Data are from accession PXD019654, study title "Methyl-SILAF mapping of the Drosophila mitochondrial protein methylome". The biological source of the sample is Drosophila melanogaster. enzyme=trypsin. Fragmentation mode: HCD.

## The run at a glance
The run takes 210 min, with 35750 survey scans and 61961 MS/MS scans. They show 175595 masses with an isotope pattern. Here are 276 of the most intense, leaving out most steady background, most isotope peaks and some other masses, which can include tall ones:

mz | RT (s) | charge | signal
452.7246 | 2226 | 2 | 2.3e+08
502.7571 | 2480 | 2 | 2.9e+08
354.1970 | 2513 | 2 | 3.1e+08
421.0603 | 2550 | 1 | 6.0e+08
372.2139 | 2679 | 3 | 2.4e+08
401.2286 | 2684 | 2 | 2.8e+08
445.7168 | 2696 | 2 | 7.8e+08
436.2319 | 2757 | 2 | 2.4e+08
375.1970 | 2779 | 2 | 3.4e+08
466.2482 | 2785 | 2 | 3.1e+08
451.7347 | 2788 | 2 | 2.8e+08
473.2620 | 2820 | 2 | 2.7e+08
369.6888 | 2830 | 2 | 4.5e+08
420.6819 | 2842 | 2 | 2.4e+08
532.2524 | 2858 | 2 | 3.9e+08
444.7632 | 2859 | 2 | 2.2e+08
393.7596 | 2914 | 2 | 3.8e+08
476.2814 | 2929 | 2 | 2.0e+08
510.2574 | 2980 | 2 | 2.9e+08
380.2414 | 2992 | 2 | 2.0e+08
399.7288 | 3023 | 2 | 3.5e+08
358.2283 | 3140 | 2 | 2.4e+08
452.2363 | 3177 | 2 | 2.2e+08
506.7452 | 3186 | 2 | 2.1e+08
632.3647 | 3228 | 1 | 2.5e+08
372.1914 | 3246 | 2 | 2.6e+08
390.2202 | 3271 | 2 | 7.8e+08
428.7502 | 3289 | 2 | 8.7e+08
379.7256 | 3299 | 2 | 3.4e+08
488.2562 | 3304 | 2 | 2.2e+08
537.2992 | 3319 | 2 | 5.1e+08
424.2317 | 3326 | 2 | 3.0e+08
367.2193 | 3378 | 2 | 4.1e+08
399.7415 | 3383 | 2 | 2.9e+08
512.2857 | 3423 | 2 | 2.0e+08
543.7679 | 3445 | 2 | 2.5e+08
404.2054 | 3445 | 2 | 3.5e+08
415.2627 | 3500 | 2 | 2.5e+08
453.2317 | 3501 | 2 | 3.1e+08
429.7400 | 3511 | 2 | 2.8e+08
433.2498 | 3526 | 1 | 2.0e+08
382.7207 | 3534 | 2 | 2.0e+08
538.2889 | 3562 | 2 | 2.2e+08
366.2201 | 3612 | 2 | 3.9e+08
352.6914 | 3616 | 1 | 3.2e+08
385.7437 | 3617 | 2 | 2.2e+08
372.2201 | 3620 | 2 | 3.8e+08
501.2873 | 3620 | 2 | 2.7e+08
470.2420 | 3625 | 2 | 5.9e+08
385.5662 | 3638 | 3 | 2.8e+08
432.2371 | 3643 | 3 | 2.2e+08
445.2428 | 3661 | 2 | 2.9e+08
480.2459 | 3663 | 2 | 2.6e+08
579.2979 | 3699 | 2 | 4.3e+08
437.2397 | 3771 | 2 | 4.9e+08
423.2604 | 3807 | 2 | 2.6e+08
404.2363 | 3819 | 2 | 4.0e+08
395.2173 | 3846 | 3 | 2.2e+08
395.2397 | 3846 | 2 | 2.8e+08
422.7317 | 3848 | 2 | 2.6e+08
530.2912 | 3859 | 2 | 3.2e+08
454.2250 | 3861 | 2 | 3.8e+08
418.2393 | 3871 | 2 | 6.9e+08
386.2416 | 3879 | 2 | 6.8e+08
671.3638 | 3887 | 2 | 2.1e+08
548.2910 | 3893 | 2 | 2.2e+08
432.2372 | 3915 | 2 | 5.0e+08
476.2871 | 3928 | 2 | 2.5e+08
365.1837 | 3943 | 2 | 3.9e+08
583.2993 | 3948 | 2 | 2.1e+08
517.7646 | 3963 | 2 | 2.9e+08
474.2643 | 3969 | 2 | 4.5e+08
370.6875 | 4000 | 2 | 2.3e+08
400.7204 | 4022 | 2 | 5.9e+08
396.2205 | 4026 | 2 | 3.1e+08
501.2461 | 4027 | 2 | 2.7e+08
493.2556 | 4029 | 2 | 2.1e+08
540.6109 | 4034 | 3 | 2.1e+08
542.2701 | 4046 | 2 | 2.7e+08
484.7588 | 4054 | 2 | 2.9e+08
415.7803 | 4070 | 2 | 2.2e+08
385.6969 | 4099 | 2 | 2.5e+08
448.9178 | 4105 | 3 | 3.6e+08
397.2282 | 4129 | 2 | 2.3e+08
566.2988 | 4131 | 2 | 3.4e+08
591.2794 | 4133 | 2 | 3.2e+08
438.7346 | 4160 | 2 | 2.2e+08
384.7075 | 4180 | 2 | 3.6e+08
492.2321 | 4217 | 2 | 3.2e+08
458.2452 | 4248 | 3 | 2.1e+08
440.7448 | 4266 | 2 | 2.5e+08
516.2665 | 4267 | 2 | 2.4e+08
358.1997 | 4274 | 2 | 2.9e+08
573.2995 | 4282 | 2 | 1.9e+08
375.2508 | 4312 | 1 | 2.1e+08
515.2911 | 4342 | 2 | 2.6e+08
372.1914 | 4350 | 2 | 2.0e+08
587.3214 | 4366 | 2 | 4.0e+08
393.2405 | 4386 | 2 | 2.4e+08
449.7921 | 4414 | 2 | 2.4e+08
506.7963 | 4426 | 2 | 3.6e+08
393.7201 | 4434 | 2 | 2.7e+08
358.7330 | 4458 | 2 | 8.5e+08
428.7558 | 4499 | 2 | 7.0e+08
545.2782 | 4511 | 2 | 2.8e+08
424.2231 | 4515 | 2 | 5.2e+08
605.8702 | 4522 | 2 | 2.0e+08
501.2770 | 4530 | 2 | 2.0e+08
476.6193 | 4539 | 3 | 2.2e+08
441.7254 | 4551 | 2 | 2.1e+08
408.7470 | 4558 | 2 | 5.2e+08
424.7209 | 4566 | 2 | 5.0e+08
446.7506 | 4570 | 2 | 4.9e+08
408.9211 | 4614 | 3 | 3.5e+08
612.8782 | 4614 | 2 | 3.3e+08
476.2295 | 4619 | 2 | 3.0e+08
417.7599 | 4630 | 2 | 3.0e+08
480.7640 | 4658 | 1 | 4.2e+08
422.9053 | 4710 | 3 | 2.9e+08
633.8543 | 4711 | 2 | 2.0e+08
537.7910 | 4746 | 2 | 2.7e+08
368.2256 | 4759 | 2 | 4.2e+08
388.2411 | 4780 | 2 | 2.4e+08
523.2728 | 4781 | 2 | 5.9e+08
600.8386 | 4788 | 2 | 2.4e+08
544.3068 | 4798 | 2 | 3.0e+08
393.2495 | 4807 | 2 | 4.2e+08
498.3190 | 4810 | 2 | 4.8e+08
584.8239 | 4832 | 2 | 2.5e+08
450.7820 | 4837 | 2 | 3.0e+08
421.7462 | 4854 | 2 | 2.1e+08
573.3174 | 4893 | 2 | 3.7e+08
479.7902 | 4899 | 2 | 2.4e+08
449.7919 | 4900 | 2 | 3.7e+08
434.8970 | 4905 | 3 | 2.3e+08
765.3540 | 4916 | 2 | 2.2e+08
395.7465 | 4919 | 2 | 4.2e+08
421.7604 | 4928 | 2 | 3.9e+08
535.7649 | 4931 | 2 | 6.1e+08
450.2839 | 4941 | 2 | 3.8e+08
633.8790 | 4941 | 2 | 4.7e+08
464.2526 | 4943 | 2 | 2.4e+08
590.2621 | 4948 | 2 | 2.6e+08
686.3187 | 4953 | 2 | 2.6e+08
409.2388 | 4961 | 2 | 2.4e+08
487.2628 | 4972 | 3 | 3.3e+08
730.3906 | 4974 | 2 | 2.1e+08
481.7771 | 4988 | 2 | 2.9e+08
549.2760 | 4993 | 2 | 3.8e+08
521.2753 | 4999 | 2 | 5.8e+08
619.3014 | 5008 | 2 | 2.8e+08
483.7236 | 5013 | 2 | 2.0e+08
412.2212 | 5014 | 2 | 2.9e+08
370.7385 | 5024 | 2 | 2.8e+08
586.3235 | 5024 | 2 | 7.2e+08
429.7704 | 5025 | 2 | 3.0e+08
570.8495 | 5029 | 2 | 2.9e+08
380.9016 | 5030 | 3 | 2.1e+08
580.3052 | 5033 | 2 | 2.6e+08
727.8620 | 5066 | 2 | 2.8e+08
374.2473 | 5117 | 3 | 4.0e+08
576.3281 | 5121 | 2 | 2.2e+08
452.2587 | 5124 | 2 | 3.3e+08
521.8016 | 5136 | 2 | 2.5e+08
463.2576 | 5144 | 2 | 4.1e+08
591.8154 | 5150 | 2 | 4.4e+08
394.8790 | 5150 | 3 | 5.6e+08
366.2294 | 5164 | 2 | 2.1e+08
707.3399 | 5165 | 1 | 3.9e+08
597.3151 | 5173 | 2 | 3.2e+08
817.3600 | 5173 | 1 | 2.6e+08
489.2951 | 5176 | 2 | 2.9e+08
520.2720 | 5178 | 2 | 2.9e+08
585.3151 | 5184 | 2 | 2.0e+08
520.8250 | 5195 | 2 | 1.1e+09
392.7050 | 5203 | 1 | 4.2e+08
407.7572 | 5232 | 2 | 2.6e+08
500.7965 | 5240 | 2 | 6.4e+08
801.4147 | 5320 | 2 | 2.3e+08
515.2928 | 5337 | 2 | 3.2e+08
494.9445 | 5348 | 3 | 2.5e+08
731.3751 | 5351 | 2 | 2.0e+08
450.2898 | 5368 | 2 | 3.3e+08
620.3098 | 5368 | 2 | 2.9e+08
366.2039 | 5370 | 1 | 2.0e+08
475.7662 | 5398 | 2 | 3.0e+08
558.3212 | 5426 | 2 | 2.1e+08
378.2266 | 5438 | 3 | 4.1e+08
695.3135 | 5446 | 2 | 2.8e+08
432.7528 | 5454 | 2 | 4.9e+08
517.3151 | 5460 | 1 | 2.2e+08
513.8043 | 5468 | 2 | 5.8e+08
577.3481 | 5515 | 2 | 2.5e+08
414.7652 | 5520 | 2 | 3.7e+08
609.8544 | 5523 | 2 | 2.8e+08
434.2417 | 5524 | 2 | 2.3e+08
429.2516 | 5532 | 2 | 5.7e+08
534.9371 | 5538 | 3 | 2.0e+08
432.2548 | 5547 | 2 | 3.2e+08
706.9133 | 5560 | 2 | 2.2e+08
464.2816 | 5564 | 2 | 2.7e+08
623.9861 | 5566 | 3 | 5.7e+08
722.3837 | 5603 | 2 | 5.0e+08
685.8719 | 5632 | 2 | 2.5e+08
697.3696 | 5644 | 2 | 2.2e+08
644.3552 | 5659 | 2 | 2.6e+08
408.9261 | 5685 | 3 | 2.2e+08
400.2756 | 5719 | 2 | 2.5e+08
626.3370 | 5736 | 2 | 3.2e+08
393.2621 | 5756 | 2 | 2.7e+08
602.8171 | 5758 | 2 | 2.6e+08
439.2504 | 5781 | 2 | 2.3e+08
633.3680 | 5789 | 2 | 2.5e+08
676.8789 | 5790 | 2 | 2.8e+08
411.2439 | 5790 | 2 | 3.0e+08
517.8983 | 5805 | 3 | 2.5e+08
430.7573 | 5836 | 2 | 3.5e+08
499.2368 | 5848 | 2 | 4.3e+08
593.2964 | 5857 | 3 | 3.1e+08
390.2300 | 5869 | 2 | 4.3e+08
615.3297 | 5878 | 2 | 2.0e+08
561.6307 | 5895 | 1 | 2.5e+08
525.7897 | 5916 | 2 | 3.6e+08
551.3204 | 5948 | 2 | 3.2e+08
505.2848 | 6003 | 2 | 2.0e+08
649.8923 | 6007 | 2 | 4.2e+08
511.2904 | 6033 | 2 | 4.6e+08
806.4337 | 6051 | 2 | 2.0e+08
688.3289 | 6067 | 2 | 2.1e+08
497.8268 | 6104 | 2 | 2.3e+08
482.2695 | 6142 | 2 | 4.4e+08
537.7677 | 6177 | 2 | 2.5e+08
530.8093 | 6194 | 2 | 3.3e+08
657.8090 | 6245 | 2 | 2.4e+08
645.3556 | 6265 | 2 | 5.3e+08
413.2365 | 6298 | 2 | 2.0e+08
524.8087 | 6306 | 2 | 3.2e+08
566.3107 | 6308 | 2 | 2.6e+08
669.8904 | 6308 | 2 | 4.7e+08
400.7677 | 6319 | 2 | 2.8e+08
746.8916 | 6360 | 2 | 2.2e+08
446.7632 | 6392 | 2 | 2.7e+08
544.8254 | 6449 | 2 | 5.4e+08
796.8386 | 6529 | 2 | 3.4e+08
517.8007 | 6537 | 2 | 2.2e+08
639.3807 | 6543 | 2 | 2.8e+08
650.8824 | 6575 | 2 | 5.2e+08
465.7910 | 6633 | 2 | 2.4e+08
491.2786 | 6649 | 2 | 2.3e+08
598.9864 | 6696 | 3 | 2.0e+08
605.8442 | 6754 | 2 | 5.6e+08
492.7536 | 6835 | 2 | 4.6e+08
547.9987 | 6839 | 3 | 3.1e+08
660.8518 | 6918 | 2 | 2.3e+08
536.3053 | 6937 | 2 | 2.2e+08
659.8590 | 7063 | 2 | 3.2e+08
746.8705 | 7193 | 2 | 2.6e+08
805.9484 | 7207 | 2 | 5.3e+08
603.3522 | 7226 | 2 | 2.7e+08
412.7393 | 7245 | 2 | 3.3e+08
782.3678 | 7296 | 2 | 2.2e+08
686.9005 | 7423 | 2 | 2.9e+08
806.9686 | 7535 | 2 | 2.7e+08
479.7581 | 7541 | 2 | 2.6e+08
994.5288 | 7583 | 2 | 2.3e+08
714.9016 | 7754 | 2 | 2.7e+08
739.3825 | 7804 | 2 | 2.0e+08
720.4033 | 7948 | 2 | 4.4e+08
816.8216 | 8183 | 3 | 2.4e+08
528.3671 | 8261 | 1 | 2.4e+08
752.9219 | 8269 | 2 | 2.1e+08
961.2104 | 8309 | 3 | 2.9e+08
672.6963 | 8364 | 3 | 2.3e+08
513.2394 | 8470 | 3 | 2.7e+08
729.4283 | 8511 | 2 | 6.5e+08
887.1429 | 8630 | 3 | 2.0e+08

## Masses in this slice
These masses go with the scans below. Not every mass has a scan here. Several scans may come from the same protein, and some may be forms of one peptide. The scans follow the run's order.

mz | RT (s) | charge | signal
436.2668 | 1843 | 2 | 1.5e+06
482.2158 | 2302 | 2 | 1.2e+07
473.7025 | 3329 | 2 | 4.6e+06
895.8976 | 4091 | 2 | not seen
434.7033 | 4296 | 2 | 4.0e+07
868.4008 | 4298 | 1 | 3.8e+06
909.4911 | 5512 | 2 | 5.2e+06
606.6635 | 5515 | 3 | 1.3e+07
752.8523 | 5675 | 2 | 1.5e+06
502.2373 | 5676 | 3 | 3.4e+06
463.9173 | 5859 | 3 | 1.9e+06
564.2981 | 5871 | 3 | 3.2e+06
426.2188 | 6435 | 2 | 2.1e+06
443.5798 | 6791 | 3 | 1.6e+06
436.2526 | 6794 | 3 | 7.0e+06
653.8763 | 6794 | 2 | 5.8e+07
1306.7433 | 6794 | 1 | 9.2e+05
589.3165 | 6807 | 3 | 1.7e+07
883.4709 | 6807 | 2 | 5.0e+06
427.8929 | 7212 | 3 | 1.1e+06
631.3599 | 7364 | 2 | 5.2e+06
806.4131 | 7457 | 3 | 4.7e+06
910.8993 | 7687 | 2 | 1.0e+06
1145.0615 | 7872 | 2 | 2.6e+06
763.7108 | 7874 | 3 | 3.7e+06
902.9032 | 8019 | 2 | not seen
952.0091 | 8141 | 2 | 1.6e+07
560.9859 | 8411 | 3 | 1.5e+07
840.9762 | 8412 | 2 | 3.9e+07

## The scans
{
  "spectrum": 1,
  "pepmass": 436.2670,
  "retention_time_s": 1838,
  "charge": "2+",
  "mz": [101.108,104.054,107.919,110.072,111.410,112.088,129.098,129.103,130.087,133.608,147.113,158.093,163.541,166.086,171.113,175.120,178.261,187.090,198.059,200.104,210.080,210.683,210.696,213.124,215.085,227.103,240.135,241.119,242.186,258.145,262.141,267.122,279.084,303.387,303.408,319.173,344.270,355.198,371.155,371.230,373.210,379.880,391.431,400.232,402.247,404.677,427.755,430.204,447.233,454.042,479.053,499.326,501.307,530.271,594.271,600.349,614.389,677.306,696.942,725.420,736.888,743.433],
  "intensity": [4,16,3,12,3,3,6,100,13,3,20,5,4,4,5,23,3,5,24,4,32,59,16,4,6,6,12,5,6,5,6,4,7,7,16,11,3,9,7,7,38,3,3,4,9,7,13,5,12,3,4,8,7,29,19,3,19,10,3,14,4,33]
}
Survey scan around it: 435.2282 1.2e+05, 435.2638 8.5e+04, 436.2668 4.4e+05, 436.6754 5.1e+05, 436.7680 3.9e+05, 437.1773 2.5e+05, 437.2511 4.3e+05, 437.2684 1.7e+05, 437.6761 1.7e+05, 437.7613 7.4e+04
What each peak is:
147.113 y1 +K
373.210 y3 +PE
501.307 y4 +K
614.389 y5 +L
743.433 y6 +E
258.145 b2 +KE
371.230 b3 +L
499.326 b4 +K
725.420 b6 +PE
129.103 y1-H2O
130.087 y1-NH3
355.198 y3-H2O
240.135 b2-H2O
241.119 b2-NH3
101.108 a1
427.755 p-NH3++
Plausible peptides:
  KELKPEK - 0.99
Protein: Rhythmically expressed gene 2 protein (Reg-2, Q94915)

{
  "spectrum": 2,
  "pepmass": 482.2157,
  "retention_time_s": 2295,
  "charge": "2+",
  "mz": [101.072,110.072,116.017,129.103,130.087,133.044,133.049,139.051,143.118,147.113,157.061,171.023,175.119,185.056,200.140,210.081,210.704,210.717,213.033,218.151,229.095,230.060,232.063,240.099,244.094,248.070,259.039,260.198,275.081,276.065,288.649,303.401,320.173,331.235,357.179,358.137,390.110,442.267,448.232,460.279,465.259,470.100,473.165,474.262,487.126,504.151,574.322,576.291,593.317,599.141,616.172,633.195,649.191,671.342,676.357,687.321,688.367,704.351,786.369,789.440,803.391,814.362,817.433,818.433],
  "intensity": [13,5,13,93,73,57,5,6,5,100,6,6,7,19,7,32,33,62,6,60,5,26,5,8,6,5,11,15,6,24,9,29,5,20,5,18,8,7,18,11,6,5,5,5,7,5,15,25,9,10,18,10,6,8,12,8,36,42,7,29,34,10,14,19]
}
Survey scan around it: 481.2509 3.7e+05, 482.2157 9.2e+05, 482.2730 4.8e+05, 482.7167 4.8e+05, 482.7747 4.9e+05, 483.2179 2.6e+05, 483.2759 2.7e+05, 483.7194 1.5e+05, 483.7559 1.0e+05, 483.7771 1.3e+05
What each peak is:
147.113 y1 +K
218.151 y2 +A
331.235 y3 +L
460.279 y4 +E
574.322 y5 +N
688.367 y6 +N
803.391 y7 +D
276.065 b2 +C[+57.0215]D
390.110 b3 +N
504.151 b4 +N
633.195 b5 +E
129.103 y1-H2O
130.087 y1-NH3
200.140 y2-H2O
442.267 y4-H2O
671.342 y6-NH3
786.369 y7-NH3
487.126 b4-NH3
616.172 b5-NH3
133.044 a1
248.070 a2
229.095 int. NN
244.094 int. NE
357.179 int. NEL
358.137 int. NNE
473.165 int. DNNE
Plausible peptides:
  C[+57.0215]DNNELAK - 0.99
Protein: Rhythmically expressed gene 2 protein (Reg-2, Q94915)

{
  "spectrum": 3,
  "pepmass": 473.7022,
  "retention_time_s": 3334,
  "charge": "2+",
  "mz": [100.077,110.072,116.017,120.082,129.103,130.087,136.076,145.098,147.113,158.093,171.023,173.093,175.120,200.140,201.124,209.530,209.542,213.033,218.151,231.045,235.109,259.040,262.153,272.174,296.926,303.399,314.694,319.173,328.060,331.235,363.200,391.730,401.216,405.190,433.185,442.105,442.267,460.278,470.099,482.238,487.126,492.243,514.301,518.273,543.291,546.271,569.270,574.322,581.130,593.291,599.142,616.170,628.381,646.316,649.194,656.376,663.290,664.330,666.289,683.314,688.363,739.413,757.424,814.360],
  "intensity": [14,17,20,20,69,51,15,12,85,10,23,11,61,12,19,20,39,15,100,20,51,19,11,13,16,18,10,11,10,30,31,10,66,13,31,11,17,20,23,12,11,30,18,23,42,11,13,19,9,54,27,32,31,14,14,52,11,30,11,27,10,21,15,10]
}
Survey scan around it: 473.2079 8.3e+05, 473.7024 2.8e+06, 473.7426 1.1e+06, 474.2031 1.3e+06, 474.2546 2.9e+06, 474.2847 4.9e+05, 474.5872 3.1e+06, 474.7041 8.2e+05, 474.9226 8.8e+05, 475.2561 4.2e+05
Relative to scan 2, this peptide measures about 17.03 Da lighter. Shared peaks include that scan's y1, y2, y3, y4, y5 and y6. Shifted by that mass: that scan's b2 to 259.040, b4 to 487.126, b5 to 616.170.
What each peak is:
147.113 y1 +K
218.151 y2 +A
331.235 y3 +L
460.278 y4 +E
574.322 y5 +N
688.363 y6 +N
259.040 b2 +C[+39.9949]D
487.126 b4 +NN
616.170 b5 +E
129.103 y1-H2O
130.087 y1-NH3
200.140 y2-H2O
201.124 y2-NH3
442.267 y4-H2O
470.099 b4-NH3
599.142 b5-NH3
116.017 a1
231.045 a2
Plausible peptides:
  C[+39.9949]DNNELAK - 0.75
Protein: Rhythmically expressed gene 2 protein (Reg-2, Q94915), if the peptide is right

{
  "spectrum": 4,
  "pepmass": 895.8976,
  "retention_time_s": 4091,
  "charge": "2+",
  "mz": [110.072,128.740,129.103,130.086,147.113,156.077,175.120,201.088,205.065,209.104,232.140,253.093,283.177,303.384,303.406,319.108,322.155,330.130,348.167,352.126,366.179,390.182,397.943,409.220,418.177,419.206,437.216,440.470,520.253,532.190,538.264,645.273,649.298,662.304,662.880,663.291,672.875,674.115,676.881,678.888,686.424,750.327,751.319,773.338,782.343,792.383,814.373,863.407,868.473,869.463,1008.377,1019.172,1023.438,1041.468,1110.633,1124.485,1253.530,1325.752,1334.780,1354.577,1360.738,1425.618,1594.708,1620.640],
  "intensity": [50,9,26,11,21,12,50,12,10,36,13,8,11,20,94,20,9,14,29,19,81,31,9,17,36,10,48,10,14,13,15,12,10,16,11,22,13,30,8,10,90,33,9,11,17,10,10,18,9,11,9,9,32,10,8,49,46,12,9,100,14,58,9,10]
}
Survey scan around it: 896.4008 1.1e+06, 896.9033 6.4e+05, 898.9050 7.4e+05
What each peak is:
175.120 y1 +R
663.291 y5
750.327 y6 +S
863.407 y7 +L
1023.438 y8 +C[+57.0215]
1124.485 y9 +T
1253.530 y10 +E
1354.577 y11 +T
1425.618 y12 +A
366.179 b3 +LDH
437.216 b4 +A
538.264 b5 +T
1041.468 b9
645.273 y5-H2O
348.167 b3-H2O
419.206 b4-H2O
520.253 b5-H2O
649.298 b6-H2O
409.220 a4
209.104 int. HA
253.093 int. DH
110.072 immonium H
Plausible peptides:
  LDHATETC[+57.0215]LSNC[+57.0215]VDR - 0.99
Protein: Mitochondrial import inner membrane translocase subunit Tim8 (Tim8, Q9Y1A3)

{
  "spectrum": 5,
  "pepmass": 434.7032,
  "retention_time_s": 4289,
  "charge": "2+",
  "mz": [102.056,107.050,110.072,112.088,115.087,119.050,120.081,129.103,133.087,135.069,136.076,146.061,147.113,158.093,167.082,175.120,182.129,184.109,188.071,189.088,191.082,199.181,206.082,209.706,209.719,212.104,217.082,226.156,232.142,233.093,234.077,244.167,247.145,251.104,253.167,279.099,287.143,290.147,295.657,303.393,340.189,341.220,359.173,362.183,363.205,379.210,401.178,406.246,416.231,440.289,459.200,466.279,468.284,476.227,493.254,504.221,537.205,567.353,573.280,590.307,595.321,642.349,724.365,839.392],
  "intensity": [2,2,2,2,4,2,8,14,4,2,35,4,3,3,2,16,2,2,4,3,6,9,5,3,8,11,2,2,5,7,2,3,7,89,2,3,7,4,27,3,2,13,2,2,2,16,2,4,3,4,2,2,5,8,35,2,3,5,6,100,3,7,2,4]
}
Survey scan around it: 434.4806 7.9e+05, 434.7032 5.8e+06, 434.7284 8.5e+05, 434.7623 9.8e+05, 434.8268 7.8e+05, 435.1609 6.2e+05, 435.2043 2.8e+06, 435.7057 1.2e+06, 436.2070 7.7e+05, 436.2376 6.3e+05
What each peak is:
175.120 y1 +R
232.142 y2 +G
379.210 y3 +F
493.254 y4 +N
590.307 y5 +P
295.657 y5++
279.099 b2 +DY
158.093 y1-NH3
362.183 y3-NH3
476.227 y4-NH3
573.280 y5-NH3
287.143 y5-NH3++
251.104 a2
184.109 int. PN-CO
212.104 int. PN
359.173 int. PNF
112.088 immonium R-NH3
120.081 immonium F
136.076 immonium Y
Plausible peptides:
  DYPNFGR - 0.99
Protein: Rhythmically expressed gene 2 protein (Reg-2, Q94915)
Further peaks fit a co-eluting peptide: KPEIVISEDEEYKR, 4+, precursor 434.48. Ions: b2 226.156, y3 466.279, b4 468.284, b5 567.353, y4 595.321, y5 724.365, y6 839.392

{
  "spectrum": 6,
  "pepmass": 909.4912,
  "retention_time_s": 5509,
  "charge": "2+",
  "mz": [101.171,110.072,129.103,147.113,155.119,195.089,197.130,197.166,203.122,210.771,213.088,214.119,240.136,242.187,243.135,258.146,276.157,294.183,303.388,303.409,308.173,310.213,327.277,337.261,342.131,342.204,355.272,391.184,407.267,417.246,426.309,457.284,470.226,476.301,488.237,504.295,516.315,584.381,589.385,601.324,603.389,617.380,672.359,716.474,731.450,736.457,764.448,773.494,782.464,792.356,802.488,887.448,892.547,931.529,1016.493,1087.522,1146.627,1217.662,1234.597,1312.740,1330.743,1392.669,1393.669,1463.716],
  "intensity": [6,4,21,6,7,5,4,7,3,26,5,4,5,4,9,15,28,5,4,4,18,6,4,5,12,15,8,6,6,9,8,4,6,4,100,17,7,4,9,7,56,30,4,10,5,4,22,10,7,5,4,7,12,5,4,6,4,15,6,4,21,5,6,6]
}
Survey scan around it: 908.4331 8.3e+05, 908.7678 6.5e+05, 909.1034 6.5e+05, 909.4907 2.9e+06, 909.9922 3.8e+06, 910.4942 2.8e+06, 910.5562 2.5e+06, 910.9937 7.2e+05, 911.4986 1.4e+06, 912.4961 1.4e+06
What each peak is:
147.113 y1 +K
276.157 y2 +E
391.184 y3 +D
488.237 y4 +P
601.324 y5 +I
672.359 y6 +A
887.448 y9 +SGA
1016.493 y10 +E
1087.522 y11 +A
1234.597 y12 +F
1392.669 y14 +GT
1463.716 y15 +A
242.187 b2 +KL
355.272 b3 +I
426.309 b4 +A
584.381 b6 +GT
731.450 b7 +F
802.488 b8 +A
931.529 b9 +E
1146.627 b12 +SGA
1217.662 b13 +A
1330.743 b14 +I
129.103 y1-H2O
258.146 y2-H2O
470.226 y4-H2O
337.261 b3-H2O
1312.740 b14-H2O
327.277 a3
213.088 int. PD
342.131 int. PDE
1393.669 y14 iso1
Plausible peptides:
  KLIAGTFAESGAAIPDEK - 0.99
Protein: Rhythmically expressed gene 2 protein (Reg-2, Q94915)

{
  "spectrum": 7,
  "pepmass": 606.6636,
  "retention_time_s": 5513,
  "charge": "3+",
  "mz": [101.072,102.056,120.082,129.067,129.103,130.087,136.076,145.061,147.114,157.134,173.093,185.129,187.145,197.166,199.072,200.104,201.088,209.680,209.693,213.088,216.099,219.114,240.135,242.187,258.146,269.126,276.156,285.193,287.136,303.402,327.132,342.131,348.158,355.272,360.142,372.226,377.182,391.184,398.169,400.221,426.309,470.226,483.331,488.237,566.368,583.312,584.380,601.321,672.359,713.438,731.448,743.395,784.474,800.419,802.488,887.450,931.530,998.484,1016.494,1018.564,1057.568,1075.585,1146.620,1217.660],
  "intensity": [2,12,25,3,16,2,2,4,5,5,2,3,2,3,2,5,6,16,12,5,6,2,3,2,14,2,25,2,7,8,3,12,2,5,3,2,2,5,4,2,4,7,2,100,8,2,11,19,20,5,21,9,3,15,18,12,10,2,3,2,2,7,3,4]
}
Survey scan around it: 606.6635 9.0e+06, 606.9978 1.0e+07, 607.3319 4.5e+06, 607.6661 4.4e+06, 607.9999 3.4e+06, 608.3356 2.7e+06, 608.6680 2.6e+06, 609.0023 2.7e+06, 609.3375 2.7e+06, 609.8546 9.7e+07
Same neutral mass as scan 6, at another charge and at about the same time. Recurring here: scan 6's y1, y2, y3, y4, y5, y6, y9 and y10.
What each peak is:
147.114 y1 +K
276.156 y2 +E
391.184 y3 +D
488.237 y4 +P
601.321 y5 +I
672.359 y6 +A
743.395 y7 +A
800.419 y8 +G
887.450 y9 +S
1016.494 y10 +E
242.187 b2 +KL
355.272 b3 +I
426.309 b4 +A
483.331 b5 +G
584.380 b6 +T
731.448 b7 +F
802.488 b8 +A
931.530 b9 +E
1018.564 b10 +S
1075.585 b11 +G
1146.620 b12 +A
1217.660 b13 +A
129.103 y1-H2O
130.087 y1-NH3
258.146 y2-H2O
470.226 y4-H2O
583.312 y5-H2O
998.484 y10-H2O
566.368 b6-H2O
713.438 b7-H2O
784.474 b8-H2O
1057.568 b11-H2O
101.072 int. AG-CO
129.067 int. AG
145.061 int. SG
157.134 int. IA-CO
173.093 int. AE-CO
185.129 int. IA
200.104 int. GAA
201.088 int. AE
213.088 int. PD
216.099 int. SGA
219.114 int. FA
287.136 int. SGAA
342.131 int. PDE
348.158 int. FAE
377.182 int. AGTF
102.056 immonium E
120.082 immonium F
Plausible peptides:
  KLIAGTFAESGAAIPDEK - 0.99
Protein: Rhythmically expressed gene 2 protein (Reg-2, Q94915)

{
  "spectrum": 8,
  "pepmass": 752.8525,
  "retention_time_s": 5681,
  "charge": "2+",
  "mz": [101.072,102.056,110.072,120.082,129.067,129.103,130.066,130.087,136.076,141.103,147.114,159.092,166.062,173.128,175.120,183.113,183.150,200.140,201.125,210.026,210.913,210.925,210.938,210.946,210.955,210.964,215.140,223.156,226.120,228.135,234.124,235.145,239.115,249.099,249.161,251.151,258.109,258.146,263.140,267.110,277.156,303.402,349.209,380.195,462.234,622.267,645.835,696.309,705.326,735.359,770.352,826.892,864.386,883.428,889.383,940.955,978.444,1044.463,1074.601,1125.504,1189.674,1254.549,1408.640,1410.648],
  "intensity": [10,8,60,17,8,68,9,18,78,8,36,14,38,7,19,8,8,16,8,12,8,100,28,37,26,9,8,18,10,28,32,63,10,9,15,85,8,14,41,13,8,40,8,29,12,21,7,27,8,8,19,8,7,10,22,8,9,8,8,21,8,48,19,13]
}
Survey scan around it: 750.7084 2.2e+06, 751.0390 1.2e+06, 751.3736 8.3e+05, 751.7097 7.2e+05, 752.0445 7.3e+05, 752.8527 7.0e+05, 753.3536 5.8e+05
What each peak is:
147.114 y1 +K
462.234 y3 +WE
622.267 y4 +C[+57.0215]
735.359 y5 +I
864.386 y6 +E
978.444 y7 +N
1125.504 y8 +F
1254.549 y9 +E
696.309 y10++ +H
251.151 b2 +IH
380.195 b3 +E
770.352 b6 +FNE
883.428 b7 +I
129.103 y1-H2O
130.087 y1-NH3
258.146 y2-H2O
223.156 a2
102.056 immonium E
110.072 immonium H
120.082 immonium F
159.092 immonium W
Plausible peptides:
  IHEFNEIC[+57.0215]WEK - 0.99
Protein: Mitochondrial import inner membrane translocase subunit Tim8 (Tim8, Q9Y1A3)

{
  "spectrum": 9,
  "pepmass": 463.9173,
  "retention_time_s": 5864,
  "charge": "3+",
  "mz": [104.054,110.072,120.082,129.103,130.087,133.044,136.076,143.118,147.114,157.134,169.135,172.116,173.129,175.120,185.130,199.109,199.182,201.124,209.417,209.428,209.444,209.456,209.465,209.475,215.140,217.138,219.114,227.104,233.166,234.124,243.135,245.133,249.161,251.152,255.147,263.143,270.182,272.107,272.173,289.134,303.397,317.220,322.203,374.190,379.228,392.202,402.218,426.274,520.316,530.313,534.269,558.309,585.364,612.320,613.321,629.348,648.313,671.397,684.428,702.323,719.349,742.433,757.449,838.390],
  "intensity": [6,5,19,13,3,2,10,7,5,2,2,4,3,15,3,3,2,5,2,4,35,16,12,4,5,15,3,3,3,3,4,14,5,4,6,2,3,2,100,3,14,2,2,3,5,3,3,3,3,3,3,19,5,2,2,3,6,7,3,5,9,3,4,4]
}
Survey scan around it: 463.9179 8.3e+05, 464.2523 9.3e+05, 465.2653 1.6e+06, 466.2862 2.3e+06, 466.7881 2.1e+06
What each peak is:
175.120 y1 +R
272.173 y2 +P
534.269 y4 +FD
648.313 y5 +N
719.349 y6 +A
289.134 b2 +C[+57.0215]K
402.218 b3 +L
558.309 b5 +GV
671.397 b6 +I
742.433 b7 +A
255.147 y2-NH3
702.323 y6-NH3
272.107 b2-NH3
133.044 a1
530.313 a5
157.134 int. IA-CO
185.130 int. IA
270.182 int. LGV
120.082 immonium F
Plausible peptides:
  C[+57.0215]KLGVIANFDPR - 0.99
Protein: Rhythmically expressed gene 2 protein (Reg-2, Q94915)

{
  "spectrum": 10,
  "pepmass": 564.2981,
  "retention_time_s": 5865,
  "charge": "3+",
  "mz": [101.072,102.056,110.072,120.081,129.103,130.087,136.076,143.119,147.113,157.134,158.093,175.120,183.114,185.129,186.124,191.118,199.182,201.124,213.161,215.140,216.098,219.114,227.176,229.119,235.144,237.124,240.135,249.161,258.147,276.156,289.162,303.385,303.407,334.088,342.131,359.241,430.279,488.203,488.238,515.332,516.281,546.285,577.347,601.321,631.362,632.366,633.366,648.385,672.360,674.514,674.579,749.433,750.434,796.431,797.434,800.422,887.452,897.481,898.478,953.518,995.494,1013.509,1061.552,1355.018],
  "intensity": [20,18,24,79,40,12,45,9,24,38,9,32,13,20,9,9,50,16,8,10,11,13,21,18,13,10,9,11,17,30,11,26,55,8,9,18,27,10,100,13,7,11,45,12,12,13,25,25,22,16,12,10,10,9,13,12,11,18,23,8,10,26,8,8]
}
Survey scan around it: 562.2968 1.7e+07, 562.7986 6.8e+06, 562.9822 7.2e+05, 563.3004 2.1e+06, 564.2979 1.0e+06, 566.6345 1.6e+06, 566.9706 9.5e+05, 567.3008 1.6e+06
What each peak is:
147.113 y1 +K
276.156 y2 +E
488.238 y4 +PD
601.321 y5 +I
672.360 y6 +A
800.422 y8 +GA
887.452 y9 +S
227.176 b2 +LI
129.103 y1-H2O
130.087 y1-NH3
258.147 y2-H2O
199.182 a2
216.098 int. SGA
342.131 int. PDE
102.056 immonium E
120.081 immonium F
Plausible peptides:
  LIAGTFAESGAAIPDEK isolated at M+1 - 0.99
Protein: Rhythmically expressed gene 2 protein (Reg-2, Q94915)

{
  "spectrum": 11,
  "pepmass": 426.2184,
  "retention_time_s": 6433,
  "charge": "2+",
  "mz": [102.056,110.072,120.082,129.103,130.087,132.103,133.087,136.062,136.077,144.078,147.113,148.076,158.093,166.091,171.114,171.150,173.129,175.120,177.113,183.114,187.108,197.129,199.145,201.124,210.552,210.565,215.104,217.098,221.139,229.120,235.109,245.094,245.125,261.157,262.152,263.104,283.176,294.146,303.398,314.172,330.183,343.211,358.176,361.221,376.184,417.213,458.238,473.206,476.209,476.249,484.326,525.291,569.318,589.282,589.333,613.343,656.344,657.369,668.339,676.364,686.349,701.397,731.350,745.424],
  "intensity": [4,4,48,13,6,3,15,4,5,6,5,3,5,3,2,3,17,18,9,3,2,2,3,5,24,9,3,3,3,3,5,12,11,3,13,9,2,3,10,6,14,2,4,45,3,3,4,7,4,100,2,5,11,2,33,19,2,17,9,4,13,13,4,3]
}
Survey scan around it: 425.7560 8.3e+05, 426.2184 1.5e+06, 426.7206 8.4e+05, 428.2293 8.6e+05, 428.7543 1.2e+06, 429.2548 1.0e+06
What each peak is: no assignments
Plausible peptides: no reliable match

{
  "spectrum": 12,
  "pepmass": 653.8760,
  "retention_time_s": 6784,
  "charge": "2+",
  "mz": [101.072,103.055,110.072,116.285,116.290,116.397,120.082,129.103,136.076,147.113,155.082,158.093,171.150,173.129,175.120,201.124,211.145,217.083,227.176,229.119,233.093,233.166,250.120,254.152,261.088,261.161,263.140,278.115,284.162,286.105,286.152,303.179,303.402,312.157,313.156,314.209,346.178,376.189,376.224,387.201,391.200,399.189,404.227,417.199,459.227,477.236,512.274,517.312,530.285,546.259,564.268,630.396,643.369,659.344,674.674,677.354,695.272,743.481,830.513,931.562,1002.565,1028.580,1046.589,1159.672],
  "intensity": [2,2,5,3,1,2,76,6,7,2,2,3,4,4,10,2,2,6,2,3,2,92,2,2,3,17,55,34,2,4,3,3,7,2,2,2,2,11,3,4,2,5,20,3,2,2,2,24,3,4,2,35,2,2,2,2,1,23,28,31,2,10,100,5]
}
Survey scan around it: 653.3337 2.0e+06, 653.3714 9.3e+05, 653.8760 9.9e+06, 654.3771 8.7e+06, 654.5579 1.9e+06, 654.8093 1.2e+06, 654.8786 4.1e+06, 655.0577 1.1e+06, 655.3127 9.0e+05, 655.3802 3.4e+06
What each peak is:
175.120 y1 +R
303.179 y2 +Q
404.227 y3 +T
517.312 y4 +I
630.396 y5 +L
743.481 y6 +L
830.513 y7 +S
931.562 y8 +T
1046.589 y9 +D
1159.672 y10 +I
261.161 b2 +FI
376.189 b3 +D
477.236 b4 +T
564.268 b5 +S
677.354 b6 +L
158.093 y1-NH3
286.152 y2-NH3
387.201 y3-NH3
1028.580 y9-H2O
459.227 b4-H2O
546.259 b5-H2O
659.344 b6-H2O
233.166 a2
173.129 int. SL-CO
201.124 int. SL
217.083 int. DT
227.176 int. LL
229.119 int. ID
314.209 int. SLL
417.199 int. IDTS
101.072 immonium Q
120.082 immonium F
Plausible peptides:
  FIDTSLLITQR - 0.99
Protein: Mitochondrial import inner membrane translocase subunit Tim8 (Tim8, Q9Y1A3)

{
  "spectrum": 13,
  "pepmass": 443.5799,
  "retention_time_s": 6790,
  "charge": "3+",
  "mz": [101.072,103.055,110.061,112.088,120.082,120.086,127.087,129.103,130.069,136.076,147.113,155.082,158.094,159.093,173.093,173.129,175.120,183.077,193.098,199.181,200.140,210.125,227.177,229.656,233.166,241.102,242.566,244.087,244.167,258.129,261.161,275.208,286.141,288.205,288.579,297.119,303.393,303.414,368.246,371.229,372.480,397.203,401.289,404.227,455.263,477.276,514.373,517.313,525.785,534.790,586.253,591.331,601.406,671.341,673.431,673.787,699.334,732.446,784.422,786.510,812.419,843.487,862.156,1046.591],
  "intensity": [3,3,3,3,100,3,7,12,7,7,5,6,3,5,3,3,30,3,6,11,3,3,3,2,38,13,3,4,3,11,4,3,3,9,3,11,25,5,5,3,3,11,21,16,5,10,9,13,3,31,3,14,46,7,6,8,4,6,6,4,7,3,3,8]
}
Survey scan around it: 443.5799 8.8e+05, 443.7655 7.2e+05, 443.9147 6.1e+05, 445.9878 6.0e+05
Relative to scan 12, this peptide measures about 21.98 Da heavier. The peaks in common include scan 12's b2, y1, y3 and y4. Moved by the same mass: scan 12's b5 to 586.253, b6 to 699.334.
What each peak is:
175.120 y1 +R
404.227 y3 +TQ
517.313 y4 +I
534.790 y9++
591.331 y10++ +I
261.161 b2 +FI
586.253 b5 +D[+21.9819]TS
699.334 b6 +L
812.419 b7 +L
158.094 y1-NH3
525.785 y9-H2O++
233.166 a2
671.341 a6
784.422 a7
199.181 int. LL-CO
227.177 int. LL
101.072 immonium Q
112.088 immonium R-NH3
120.082 immonium F
Plausible peptides:
  FIDTSLLITQR with a sodium ion in place of a proton (+21.982 Da); the site is not settled - 0.90
Protein: Mitochondrial import inner membrane translocase subunit Tim8 (Tim8, Q9Y1A3)

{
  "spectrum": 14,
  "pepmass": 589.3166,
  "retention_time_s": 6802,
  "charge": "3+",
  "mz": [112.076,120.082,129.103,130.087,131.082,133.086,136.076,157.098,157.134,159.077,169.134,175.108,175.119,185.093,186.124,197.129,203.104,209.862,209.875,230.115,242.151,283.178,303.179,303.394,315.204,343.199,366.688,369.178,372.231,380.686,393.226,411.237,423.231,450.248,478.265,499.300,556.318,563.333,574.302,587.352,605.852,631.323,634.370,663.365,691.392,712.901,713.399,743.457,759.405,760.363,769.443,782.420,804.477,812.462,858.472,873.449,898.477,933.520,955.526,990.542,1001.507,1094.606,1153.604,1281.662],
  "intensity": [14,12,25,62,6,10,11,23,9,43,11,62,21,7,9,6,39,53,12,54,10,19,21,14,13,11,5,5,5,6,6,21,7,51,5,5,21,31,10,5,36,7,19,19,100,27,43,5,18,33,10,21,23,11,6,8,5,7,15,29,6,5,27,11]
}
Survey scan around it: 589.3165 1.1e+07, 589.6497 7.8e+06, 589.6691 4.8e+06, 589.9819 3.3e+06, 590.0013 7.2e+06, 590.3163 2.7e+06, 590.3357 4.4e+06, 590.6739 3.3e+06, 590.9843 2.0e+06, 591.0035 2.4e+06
What each peak is:
175.119 y1 +R
303.179 y3 +GA
450.248 y4 +F
563.333 y5 +L
634.370 y6 +A
691.392 y7 +G
804.477 y8 +I
933.520 y9 +E
990.542 y10 +G
1153.604 y11 +Y
1281.662 y12 +Q
782.420 y15++ +PGK
203.104 b2 +TT
185.093 b2-H2O
175.108 a2
242.151 int. IGA
283.178 int. PGK
411.237 int. PGKQ
574.302 int. PGKQY
631.323 int. PGKQYG
120.082 immonium F
136.076 immonium Y
Plausible peptides:
  TTPGKQYGEIGALFGAR - 0.99
Protein: Rhythmically expressed gene 2 protein (Reg-2, Q94915)

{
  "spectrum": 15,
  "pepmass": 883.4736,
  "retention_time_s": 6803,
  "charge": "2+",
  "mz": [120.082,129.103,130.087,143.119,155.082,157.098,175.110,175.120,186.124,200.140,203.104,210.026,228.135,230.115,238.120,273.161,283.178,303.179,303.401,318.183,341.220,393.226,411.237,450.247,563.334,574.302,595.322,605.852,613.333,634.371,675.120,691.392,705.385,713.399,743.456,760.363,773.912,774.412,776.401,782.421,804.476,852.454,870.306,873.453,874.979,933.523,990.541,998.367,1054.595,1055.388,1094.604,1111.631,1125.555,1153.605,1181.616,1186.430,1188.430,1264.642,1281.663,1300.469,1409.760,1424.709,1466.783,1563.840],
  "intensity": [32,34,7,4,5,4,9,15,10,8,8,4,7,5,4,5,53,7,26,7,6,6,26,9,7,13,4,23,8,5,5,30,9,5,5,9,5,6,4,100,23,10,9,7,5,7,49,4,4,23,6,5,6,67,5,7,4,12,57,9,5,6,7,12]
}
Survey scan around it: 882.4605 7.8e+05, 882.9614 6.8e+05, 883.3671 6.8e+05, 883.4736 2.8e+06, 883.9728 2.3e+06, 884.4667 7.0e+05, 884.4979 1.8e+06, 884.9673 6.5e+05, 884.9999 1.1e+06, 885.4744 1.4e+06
The same neutral mass as scan 14, at another charge and at about the same time. Recurring here: scan 14's y6, y7, y8, y9, y10, y11, y12 and y15++.
What each peak is:
175.120 y1 +R
303.179 y3 +GA
450.247 y4 +F
563.334 y5 +L
634.371 y6 +A
691.392 y7 +G
804.476 y8 +I
933.523 y9 +E
990.541 y10 +G
1153.605 y11 +Y
1281.663 y12 +Q
1409.760 y13 +K
705.385 y13++
1466.783 y14 +G
1563.840 y15 +P
782.421 y15++
203.104 b2 +TT
613.333 b6
776.401 b7 +Y
1264.642 y12-NH3
773.912 y15-NH3++
595.322 b6-H2O
175.110 a2
155.082 int. PG
186.124 int. GK
283.178 int. PGK
318.183 int. LFG
411.237 int. PGKQ
574.302 int. PGKQY
120.082 immonium F
774.412 y15-NH3++ iso1
Plausible peptides:
  TTPGKQYGEIGALFGAR - 0.99
Protein: Rhythmically expressed gene 2 protein (Reg-2, Q94915)

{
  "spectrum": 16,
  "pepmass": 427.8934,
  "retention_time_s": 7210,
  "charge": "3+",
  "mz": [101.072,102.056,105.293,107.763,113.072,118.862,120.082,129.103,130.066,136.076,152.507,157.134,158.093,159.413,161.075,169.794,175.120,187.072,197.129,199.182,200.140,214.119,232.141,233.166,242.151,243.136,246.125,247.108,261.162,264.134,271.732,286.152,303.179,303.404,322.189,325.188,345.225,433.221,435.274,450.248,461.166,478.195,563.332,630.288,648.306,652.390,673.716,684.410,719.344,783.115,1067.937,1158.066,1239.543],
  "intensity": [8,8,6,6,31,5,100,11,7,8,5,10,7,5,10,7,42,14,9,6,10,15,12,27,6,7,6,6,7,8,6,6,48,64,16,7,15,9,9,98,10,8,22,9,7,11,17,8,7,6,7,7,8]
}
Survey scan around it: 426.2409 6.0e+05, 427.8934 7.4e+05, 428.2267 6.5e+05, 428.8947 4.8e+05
Against scan 14, the neutral mass is about 484.27 Da lighter. Shared peaks include scan 14's y1, y3, y4 and y5.
What each peak is:
175.120 y1 +R
303.179 y3 +GA
450.248 y4 +F
563.332 y5 +L
478.195 b4
648.306 b6 +IG
719.344 b7 +A
158.093 y1-NH3
286.152 y3-NH3
433.221 y4-NH3
461.166 b4-NH3
630.288 b6-H2O
101.072 a1
264.134 a2
187.072 int. GE
233.166 int. LF-CO
242.151 int. IGA
243.136 int. EI
261.162 int. LF
102.056 immonium E
120.082 immonium F
136.076 immonium Y
Plausible peptides:
  QYGEIGALFGAR - 0.99
Protein: Rhythmically expressed gene 2 protein (Reg-2, Q94915)

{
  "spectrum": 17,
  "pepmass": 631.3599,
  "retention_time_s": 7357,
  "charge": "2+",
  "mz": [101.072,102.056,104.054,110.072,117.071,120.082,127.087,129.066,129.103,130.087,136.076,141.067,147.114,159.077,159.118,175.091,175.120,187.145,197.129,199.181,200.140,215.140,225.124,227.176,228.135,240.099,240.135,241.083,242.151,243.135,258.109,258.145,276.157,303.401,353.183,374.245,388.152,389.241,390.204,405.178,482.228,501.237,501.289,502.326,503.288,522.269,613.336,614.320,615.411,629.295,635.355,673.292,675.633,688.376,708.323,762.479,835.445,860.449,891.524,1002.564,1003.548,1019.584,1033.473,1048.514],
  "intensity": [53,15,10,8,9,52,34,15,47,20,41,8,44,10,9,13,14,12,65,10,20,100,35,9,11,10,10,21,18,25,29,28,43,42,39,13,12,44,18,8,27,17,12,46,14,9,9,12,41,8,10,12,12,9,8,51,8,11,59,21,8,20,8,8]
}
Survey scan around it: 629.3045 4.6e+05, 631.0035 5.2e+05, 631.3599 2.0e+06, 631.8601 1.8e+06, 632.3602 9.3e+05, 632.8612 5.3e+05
What each peak is:
147.114 y1 +K
276.157 y2 +E
389.241 y3 +I
502.326 y4 +L
615.411 y5 +L
762.479 y6 +F
891.524 y7 +E
1019.584 y8 +Q
243.135 b2 +EL
129.103 y1-H2O
130.087 y1-NH3
258.145 y2-H2O
1002.564 y8-NH3
501.289 y8-H2O++
225.124 b2-H2O
353.183 b3-H2O
482.228 b4-H2O
629.295 b5-H2O
102.056 a1
215.140 a2
199.181 int. LL-CO
227.176 int. LL
240.099 int. QE-H2O
242.151 int. LQ
258.109 int. QE
374.245 int. FLL
390.204 int. EFL
405.178 int. QEF
503.288 int. EFLL
101.072 immonium Q
120.082 immonium F
Plausible peptides:
  ELQEFLLIEK - 0.99
Protein: Mitochondrial import inner membrane translocase subunit Tim8 (Tim8, Q9Y1A3)

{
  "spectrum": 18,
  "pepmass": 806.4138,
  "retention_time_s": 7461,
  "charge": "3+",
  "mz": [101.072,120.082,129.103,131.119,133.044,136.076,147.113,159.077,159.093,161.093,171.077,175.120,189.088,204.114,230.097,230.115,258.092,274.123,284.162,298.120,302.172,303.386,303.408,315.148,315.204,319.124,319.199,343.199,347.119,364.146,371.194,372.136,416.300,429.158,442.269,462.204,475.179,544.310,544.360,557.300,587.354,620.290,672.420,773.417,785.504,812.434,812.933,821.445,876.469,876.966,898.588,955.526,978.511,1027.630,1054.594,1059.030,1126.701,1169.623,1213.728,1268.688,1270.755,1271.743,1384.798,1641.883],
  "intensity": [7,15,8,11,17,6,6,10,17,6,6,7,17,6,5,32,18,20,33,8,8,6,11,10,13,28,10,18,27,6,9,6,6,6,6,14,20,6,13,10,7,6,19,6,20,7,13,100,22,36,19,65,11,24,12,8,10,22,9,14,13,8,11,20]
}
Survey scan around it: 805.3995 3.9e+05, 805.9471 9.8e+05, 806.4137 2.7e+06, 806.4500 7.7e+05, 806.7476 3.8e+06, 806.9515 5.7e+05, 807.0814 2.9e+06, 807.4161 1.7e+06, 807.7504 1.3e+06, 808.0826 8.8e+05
What each peak is:
147.113 y1 +K
416.300 y3 +LR
544.360 y4 +Q
672.420 y5 +Q
785.504 y6 +L
898.588 y7 +L
1027.630 y8 +E
1126.701 y9 +V
1213.728 y10 +S
1270.755 y11 +G
1384.798 y12 +N
1641.883 y14 +PC[+57.0215]
821.445 y14++
978.511 y16++ +WQ
189.088 b2 +TS
302.172 b3 +I
462.204 b4 +C[+57.0215]
129.103 y1-H2O
812.434 y14-H2O++
812.933 y14-NH3++
876.469 y15-H2O++
876.966 y15-NH3++
171.077 b2-H2O
284.162 b3-H2O
161.093 a2
230.097 int. PC[+57.0215]-CO
258.092 int. PC[+57.0215]
274.123 int. IC[+57.0215]
315.148 int. WQ
319.124 int. C[+57.0215]W-CO
347.119 int. C[+57.0215]W
372.136 int. PC[+57.0215]N
429.158 int. PC[+57.0215]NG
475.179 int. C[+57.0215]WQ
101.072 immonium Q
133.044 immonium C(cam)
159.093 immonium W
Plausible peptides:
  TSIC[+57.0215]WQPC[+57.0215]NGSVELLQQLRK - 0.99
Protein: Rhythmically expressed gene 2 protein (Reg-2, Q94915)

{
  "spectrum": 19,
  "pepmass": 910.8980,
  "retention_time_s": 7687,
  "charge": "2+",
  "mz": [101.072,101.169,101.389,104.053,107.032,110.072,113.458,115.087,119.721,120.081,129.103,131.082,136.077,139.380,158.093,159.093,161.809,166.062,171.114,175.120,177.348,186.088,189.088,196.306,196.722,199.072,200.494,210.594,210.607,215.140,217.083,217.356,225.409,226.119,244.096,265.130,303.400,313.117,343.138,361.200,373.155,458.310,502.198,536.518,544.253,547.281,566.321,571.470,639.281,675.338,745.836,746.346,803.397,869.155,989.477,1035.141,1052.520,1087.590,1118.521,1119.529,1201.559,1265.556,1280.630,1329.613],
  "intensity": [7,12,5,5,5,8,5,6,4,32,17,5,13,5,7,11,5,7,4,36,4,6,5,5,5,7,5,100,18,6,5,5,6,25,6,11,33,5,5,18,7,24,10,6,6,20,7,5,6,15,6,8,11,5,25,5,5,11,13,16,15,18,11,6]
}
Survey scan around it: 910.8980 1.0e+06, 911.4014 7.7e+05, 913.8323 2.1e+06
What each peak is:
175.120 y1 +R
361.200 y2 +W
547.281 y3 +W
675.338 y4 +Q
803.397 y5 +Q
989.477 y6 +W
1118.521 y7 +E
1265.556 y8 +M[+15.9949]
745.836 y10++ +PQ
217.083 b2 +DT
158.093 y1-NH3
1201.559 y8-CH4SO
1329.613 y9-CH4SO
199.072 b2-H2O
313.117 b3-H2O
189.088 a2
373.155 int. PQM[+15.9949]
502.198 int. PQM[+15.9949]E
101.072 immonium Q
104.053 immonium M
159.093 immonium W
1119.529 y7 iso1
Plausible peptides:
  DTNPQM[+15.9949]EWQQWWR - 0.99
Protein: Rhythmically expressed gene 2 protein (Reg-2, Q94915)

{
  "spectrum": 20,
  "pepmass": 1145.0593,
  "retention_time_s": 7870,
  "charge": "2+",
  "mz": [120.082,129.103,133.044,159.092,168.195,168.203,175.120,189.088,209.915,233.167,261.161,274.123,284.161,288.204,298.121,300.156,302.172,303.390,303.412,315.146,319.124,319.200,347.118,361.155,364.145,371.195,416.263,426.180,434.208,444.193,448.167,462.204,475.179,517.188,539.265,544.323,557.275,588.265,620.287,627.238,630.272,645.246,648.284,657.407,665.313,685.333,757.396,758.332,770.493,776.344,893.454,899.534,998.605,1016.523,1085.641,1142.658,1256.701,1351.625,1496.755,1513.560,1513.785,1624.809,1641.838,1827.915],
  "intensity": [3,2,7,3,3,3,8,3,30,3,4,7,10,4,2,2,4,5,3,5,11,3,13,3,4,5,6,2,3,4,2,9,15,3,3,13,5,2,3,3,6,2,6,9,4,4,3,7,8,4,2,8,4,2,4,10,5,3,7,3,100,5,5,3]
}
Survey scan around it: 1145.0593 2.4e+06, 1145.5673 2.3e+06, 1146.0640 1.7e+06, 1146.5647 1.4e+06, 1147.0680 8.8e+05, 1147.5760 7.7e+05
Compared with scan 18, the neutral mass is about 128.12 Da lighter. The peaks in common include scan 18's b2, b3 and b4. Moved by the same mass: scan 18's y8 to 899.534 (y7 here), y9 to 998.605 (y8 here), y11 to 1142.658 (y10 here), y12 to 1256.701 (y11 here), y14 to 1513.785 (y13 here).
What each peak is:
175.120 y1 +R
288.204 y2 +L
416.263 y3 +Q
544.323 y4 +Q
657.407 y5 +L
770.493 y6 +L
899.534 y7 +E
998.605 y8 +V
1085.641 y9 +S
1142.658 y10 +G
1256.701 y11 +N
1513.785 y13 +PC[+57.0215]
757.396 y13++
1641.838 y14 +Q
1827.915 y15 +W
189.088 b2 +TS
302.172 b3 +I
462.204 b4 +C[+57.0215]
648.284 b5 +W
776.344 b6 +Q
1496.755 y13-NH3
1624.809 y14-NH3
284.161 b3-H2O
444.193 b4-H2O
630.272 b5-H2O
758.332 b6-H2O
434.208 a4
620.287 a5
274.123 int. IC[+57.0215]
315.146 int. WQ
319.124 int. C[+57.0215]W-CO
347.118 int. C[+57.0215]W
361.155 int. SIC[+57.0215]
475.179 int. C[+57.0215]WQ
588.265 int. IC[+57.0215]WQ
133.044 immonium C(cam)
159.092 immonium W
Plausible peptides:
  TSIC[+57.0215]WQPC[+57.0215]NGSVELLQQLR - 0.90
Protein: Rhythmically expressed gene 2 protein (Reg-2, Q94915)

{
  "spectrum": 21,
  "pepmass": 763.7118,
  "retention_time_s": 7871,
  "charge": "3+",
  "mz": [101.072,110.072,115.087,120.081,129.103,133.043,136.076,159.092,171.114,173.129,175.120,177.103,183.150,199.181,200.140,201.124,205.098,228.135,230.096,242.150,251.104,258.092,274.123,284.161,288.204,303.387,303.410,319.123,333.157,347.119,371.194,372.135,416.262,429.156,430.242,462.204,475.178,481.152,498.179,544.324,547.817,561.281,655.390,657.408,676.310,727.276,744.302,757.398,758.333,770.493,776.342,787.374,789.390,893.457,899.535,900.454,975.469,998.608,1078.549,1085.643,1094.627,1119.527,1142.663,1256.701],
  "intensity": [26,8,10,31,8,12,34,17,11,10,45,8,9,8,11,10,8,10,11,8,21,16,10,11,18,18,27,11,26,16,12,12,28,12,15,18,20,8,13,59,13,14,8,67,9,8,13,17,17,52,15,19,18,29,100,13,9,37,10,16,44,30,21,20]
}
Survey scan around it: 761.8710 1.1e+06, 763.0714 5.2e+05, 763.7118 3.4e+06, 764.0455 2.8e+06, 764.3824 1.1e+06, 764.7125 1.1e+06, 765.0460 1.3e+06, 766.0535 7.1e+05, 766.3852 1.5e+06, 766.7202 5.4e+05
Same neutral mass as scan 20, in a different charge state and at about the same time. The peaks in common include that scan's y5, y6, y7, y8, y9, y10, y11 and y13++.
What each peak is:
175.120 y1 +R
288.204 y2 +L
416.262 y3 +Q
544.324 y4 +Q
657.408 y5 +L
770.493 y6 +L
899.535 y7 +E
998.608 y8 +V
1085.643 y9 +S
1142.663 y10 +G
1256.701 y11 +N
757.398 y13++ +PC[+57.0215]
462.204 b4
776.342 b6 +WQ
284.161 b3-H2O
758.333 b6-H2O
173.129 int. SI-CO
201.124 int. SI
230.096 int. PC[+57.0215]-CO
242.150 int. LQ
258.092 int. PC[+57.0215]
274.123 int. IC[+57.0215]
319.123 int. C[+57.0215]W-CO
347.119 int. C[+57.0215]W
372.135 int. PC[+57.0215]N
429.156 int. PC[+57.0215]NG
475.178 int. C[+57.0215]WQ
101.072 immonium Q
133.043 immonium C(cam)
159.092 immonium W
Plausible peptides:
  TSIC[+57.0215]WQPC[+57.0215]NGSVELLQQLR - 0.99
Protein: Rhythmically expressed gene 2 protein (Reg-2, Q94915)

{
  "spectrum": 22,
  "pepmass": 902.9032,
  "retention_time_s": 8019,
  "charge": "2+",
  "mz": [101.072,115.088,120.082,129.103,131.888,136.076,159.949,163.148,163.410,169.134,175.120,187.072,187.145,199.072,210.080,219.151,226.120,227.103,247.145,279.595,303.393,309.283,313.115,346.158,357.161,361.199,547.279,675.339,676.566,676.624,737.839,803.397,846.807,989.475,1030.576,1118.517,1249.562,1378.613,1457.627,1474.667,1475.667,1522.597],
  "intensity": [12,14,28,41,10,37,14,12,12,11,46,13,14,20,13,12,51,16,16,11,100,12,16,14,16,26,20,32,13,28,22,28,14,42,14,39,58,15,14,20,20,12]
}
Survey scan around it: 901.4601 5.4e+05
Relative to scan 19, the neutral mass is about 15.99 Da lighter. The peaks in common include that scan's y1, y2, y3, y4, y5, y6 and y7. Shifted by that mass, divided by the ion's charge: that scan's y8 to 1249.562, y10++ to 737.839.
What each peak is:
175.120 y1 +R
361.199 y2 +W
547.279 y3 +W
675.339 y4 +Q
803.397 y5 +Q
989.475 y6 +W
1118.517 y7 +E
1249.562 y8 +M
1474.667 y10 +PQ
737.839 y10++
199.072 b2-H2O
313.115 b3-H2O
357.161 int. PQM
101.072 immonium Q
1475.667 y10 iso1
Plausible peptides:
  DTNPQMEWQQWWR - 0.99
Protein: Rhythmically expressed gene 2 protein (Reg-2, Q94915)

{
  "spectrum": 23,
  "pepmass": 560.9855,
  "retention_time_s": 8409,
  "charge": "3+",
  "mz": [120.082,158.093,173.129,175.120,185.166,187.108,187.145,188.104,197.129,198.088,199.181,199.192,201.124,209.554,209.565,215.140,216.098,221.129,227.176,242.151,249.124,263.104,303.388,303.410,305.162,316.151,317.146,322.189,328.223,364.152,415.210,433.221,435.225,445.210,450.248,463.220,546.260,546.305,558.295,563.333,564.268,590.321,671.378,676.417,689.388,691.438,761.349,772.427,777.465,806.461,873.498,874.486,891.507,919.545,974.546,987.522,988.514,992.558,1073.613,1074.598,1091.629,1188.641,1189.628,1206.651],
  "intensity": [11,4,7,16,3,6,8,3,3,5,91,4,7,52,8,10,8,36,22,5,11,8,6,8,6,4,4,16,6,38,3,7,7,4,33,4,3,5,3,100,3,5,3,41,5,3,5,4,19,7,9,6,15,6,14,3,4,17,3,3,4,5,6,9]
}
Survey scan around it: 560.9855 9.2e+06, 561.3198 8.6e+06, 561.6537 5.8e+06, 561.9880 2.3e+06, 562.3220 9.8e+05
What each peak is:
175.120 y1 +R
322.189 y2 +F
450.248 y3 +Q
563.333 y4 +L
676.417 y5 +L
777.465 y6 +T
891.507 y7 +N
992.558 y8 +T
1091.629 y9 +V
1206.651 y10 +D
227.176 b2 +LI
328.223 b3 +T
590.321 b5 +FD
689.388 b6 +V
158.093 y1-NH3
305.162 y2-NH3
433.221 y3-NH3
873.498 y7-H2O
874.486 y7-NH3
974.546 y8-H2O
1073.613 y9-H2O
1074.598 y9-NH3
1188.641 y10-H2O
1189.628 y10-NH3
671.378 b6-H2O
772.427 b7-H2O
987.522 b9-H2O
199.181 a2
173.129 int. VT-CO
187.145 int. IT-CO
188.104 int. TN-CO
197.129 int. IT-H2O
198.088 int. TN-H2O
201.124 int. VT
215.140 int. IT
216.098 int. TN
221.129 int. TF-CO
242.151 int. LQ
249.124 int. TF
263.104 int. FD
316.151 int. DVT
317.146 int. TNT
364.152 int. TFD
463.220 int. TFDV
120.082 immonium F
Plausible peptides:
  LITFDVTNTLLQFR - 0.99
Protein: Rhythmically expressed gene 2 protein (Reg-2, Q94915)

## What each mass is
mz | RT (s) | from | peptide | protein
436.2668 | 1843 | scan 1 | KELKPEK | Reg-2
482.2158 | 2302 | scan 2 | C[+57.0215]DNNELAK | Reg-2
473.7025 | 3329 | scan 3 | C[+39.9949]DNNELAK (uncertain) | Reg-2, if the peptide is right
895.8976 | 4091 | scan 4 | LDHATETC[+57.0215]LSNC[+57.0215]VDR | Tim8
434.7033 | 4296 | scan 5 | DYPNFGR | Reg-2
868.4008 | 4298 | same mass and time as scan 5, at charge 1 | DYPNFGR | Reg-2
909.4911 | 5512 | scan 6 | KLIAGTFAESGAAIPDEK | Reg-2
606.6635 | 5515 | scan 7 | KLIAGTFAESGAAIPDEK | Reg-2
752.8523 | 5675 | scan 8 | IHEFNEIC[+57.0215]WEK | Tim8
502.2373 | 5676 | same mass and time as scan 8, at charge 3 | IHEFNEIC[+57.0215]WEK | Tim8
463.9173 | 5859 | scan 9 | C[+57.0215]KLGVIANFDPR | Reg-2
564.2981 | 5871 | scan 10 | LIAGTFAESGAAIPDEK isolated at M+1 | Reg-2
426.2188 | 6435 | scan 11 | no label | -
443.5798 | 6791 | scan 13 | FIDTSLLITQR + a sodium ion in place of a proton (+21.982 Da) (site open) | Tim8
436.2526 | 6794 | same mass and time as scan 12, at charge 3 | FIDTSLLITQR | Tim8
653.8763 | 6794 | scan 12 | FIDTSLLITQR | Tim8
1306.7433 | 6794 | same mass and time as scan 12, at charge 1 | FIDTSLLITQR | Tim8
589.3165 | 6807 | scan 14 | TTPGKQYGEIGALFGAR | Reg-2
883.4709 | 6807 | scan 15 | TTPGKQYGEIGALFGAR | Reg-2
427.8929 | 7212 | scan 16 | QYGEIGALFGAR | Reg-2
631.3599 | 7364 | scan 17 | ELQEFLLIEK | Tim8
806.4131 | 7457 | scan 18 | TSIC[+57.0215]WQPC[+57.0215]NGSVELLQQLRK | Reg-2
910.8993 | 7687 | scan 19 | DTNPQM[+15.9949]EWQQWWR | Reg-2
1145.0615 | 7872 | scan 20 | TSIC[+57.0215]WQPC[+57.0215]NGSVELLQQLR | Reg-2
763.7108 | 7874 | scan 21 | TSIC[+57.0215]WQPC[+57.0215]NGSVELLQQLR | Reg-2
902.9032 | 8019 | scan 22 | DTNPQMEWQQWWR | Reg-2
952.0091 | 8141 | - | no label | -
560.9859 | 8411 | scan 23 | LITFDVTNTLLQFR | Reg-2
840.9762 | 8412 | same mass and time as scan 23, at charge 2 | LITFDVTNTLLQFR | Reg-2

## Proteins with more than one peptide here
- Scans 1, 2, 5, 6, 7, 9, 10, 14, 15, 16, 18, 19, 20, 21, 22 and 23: 12 peptides of Rhythmically expressed gene 2 protein (Reg-2, Q94915). These scans cover residues 9-47, 59-96 and 110-147 of its 260 residues. Scan 3 may belong here too.
- Scans 4, 8, 12, 13 and 17: 4 peptides of Mitochondrial import inner membrane translocase subunit Tim8 (Tim8, Q9Y1A3). These scans cover residues 13-22, 31-41 and 50-75 of its 88 residues.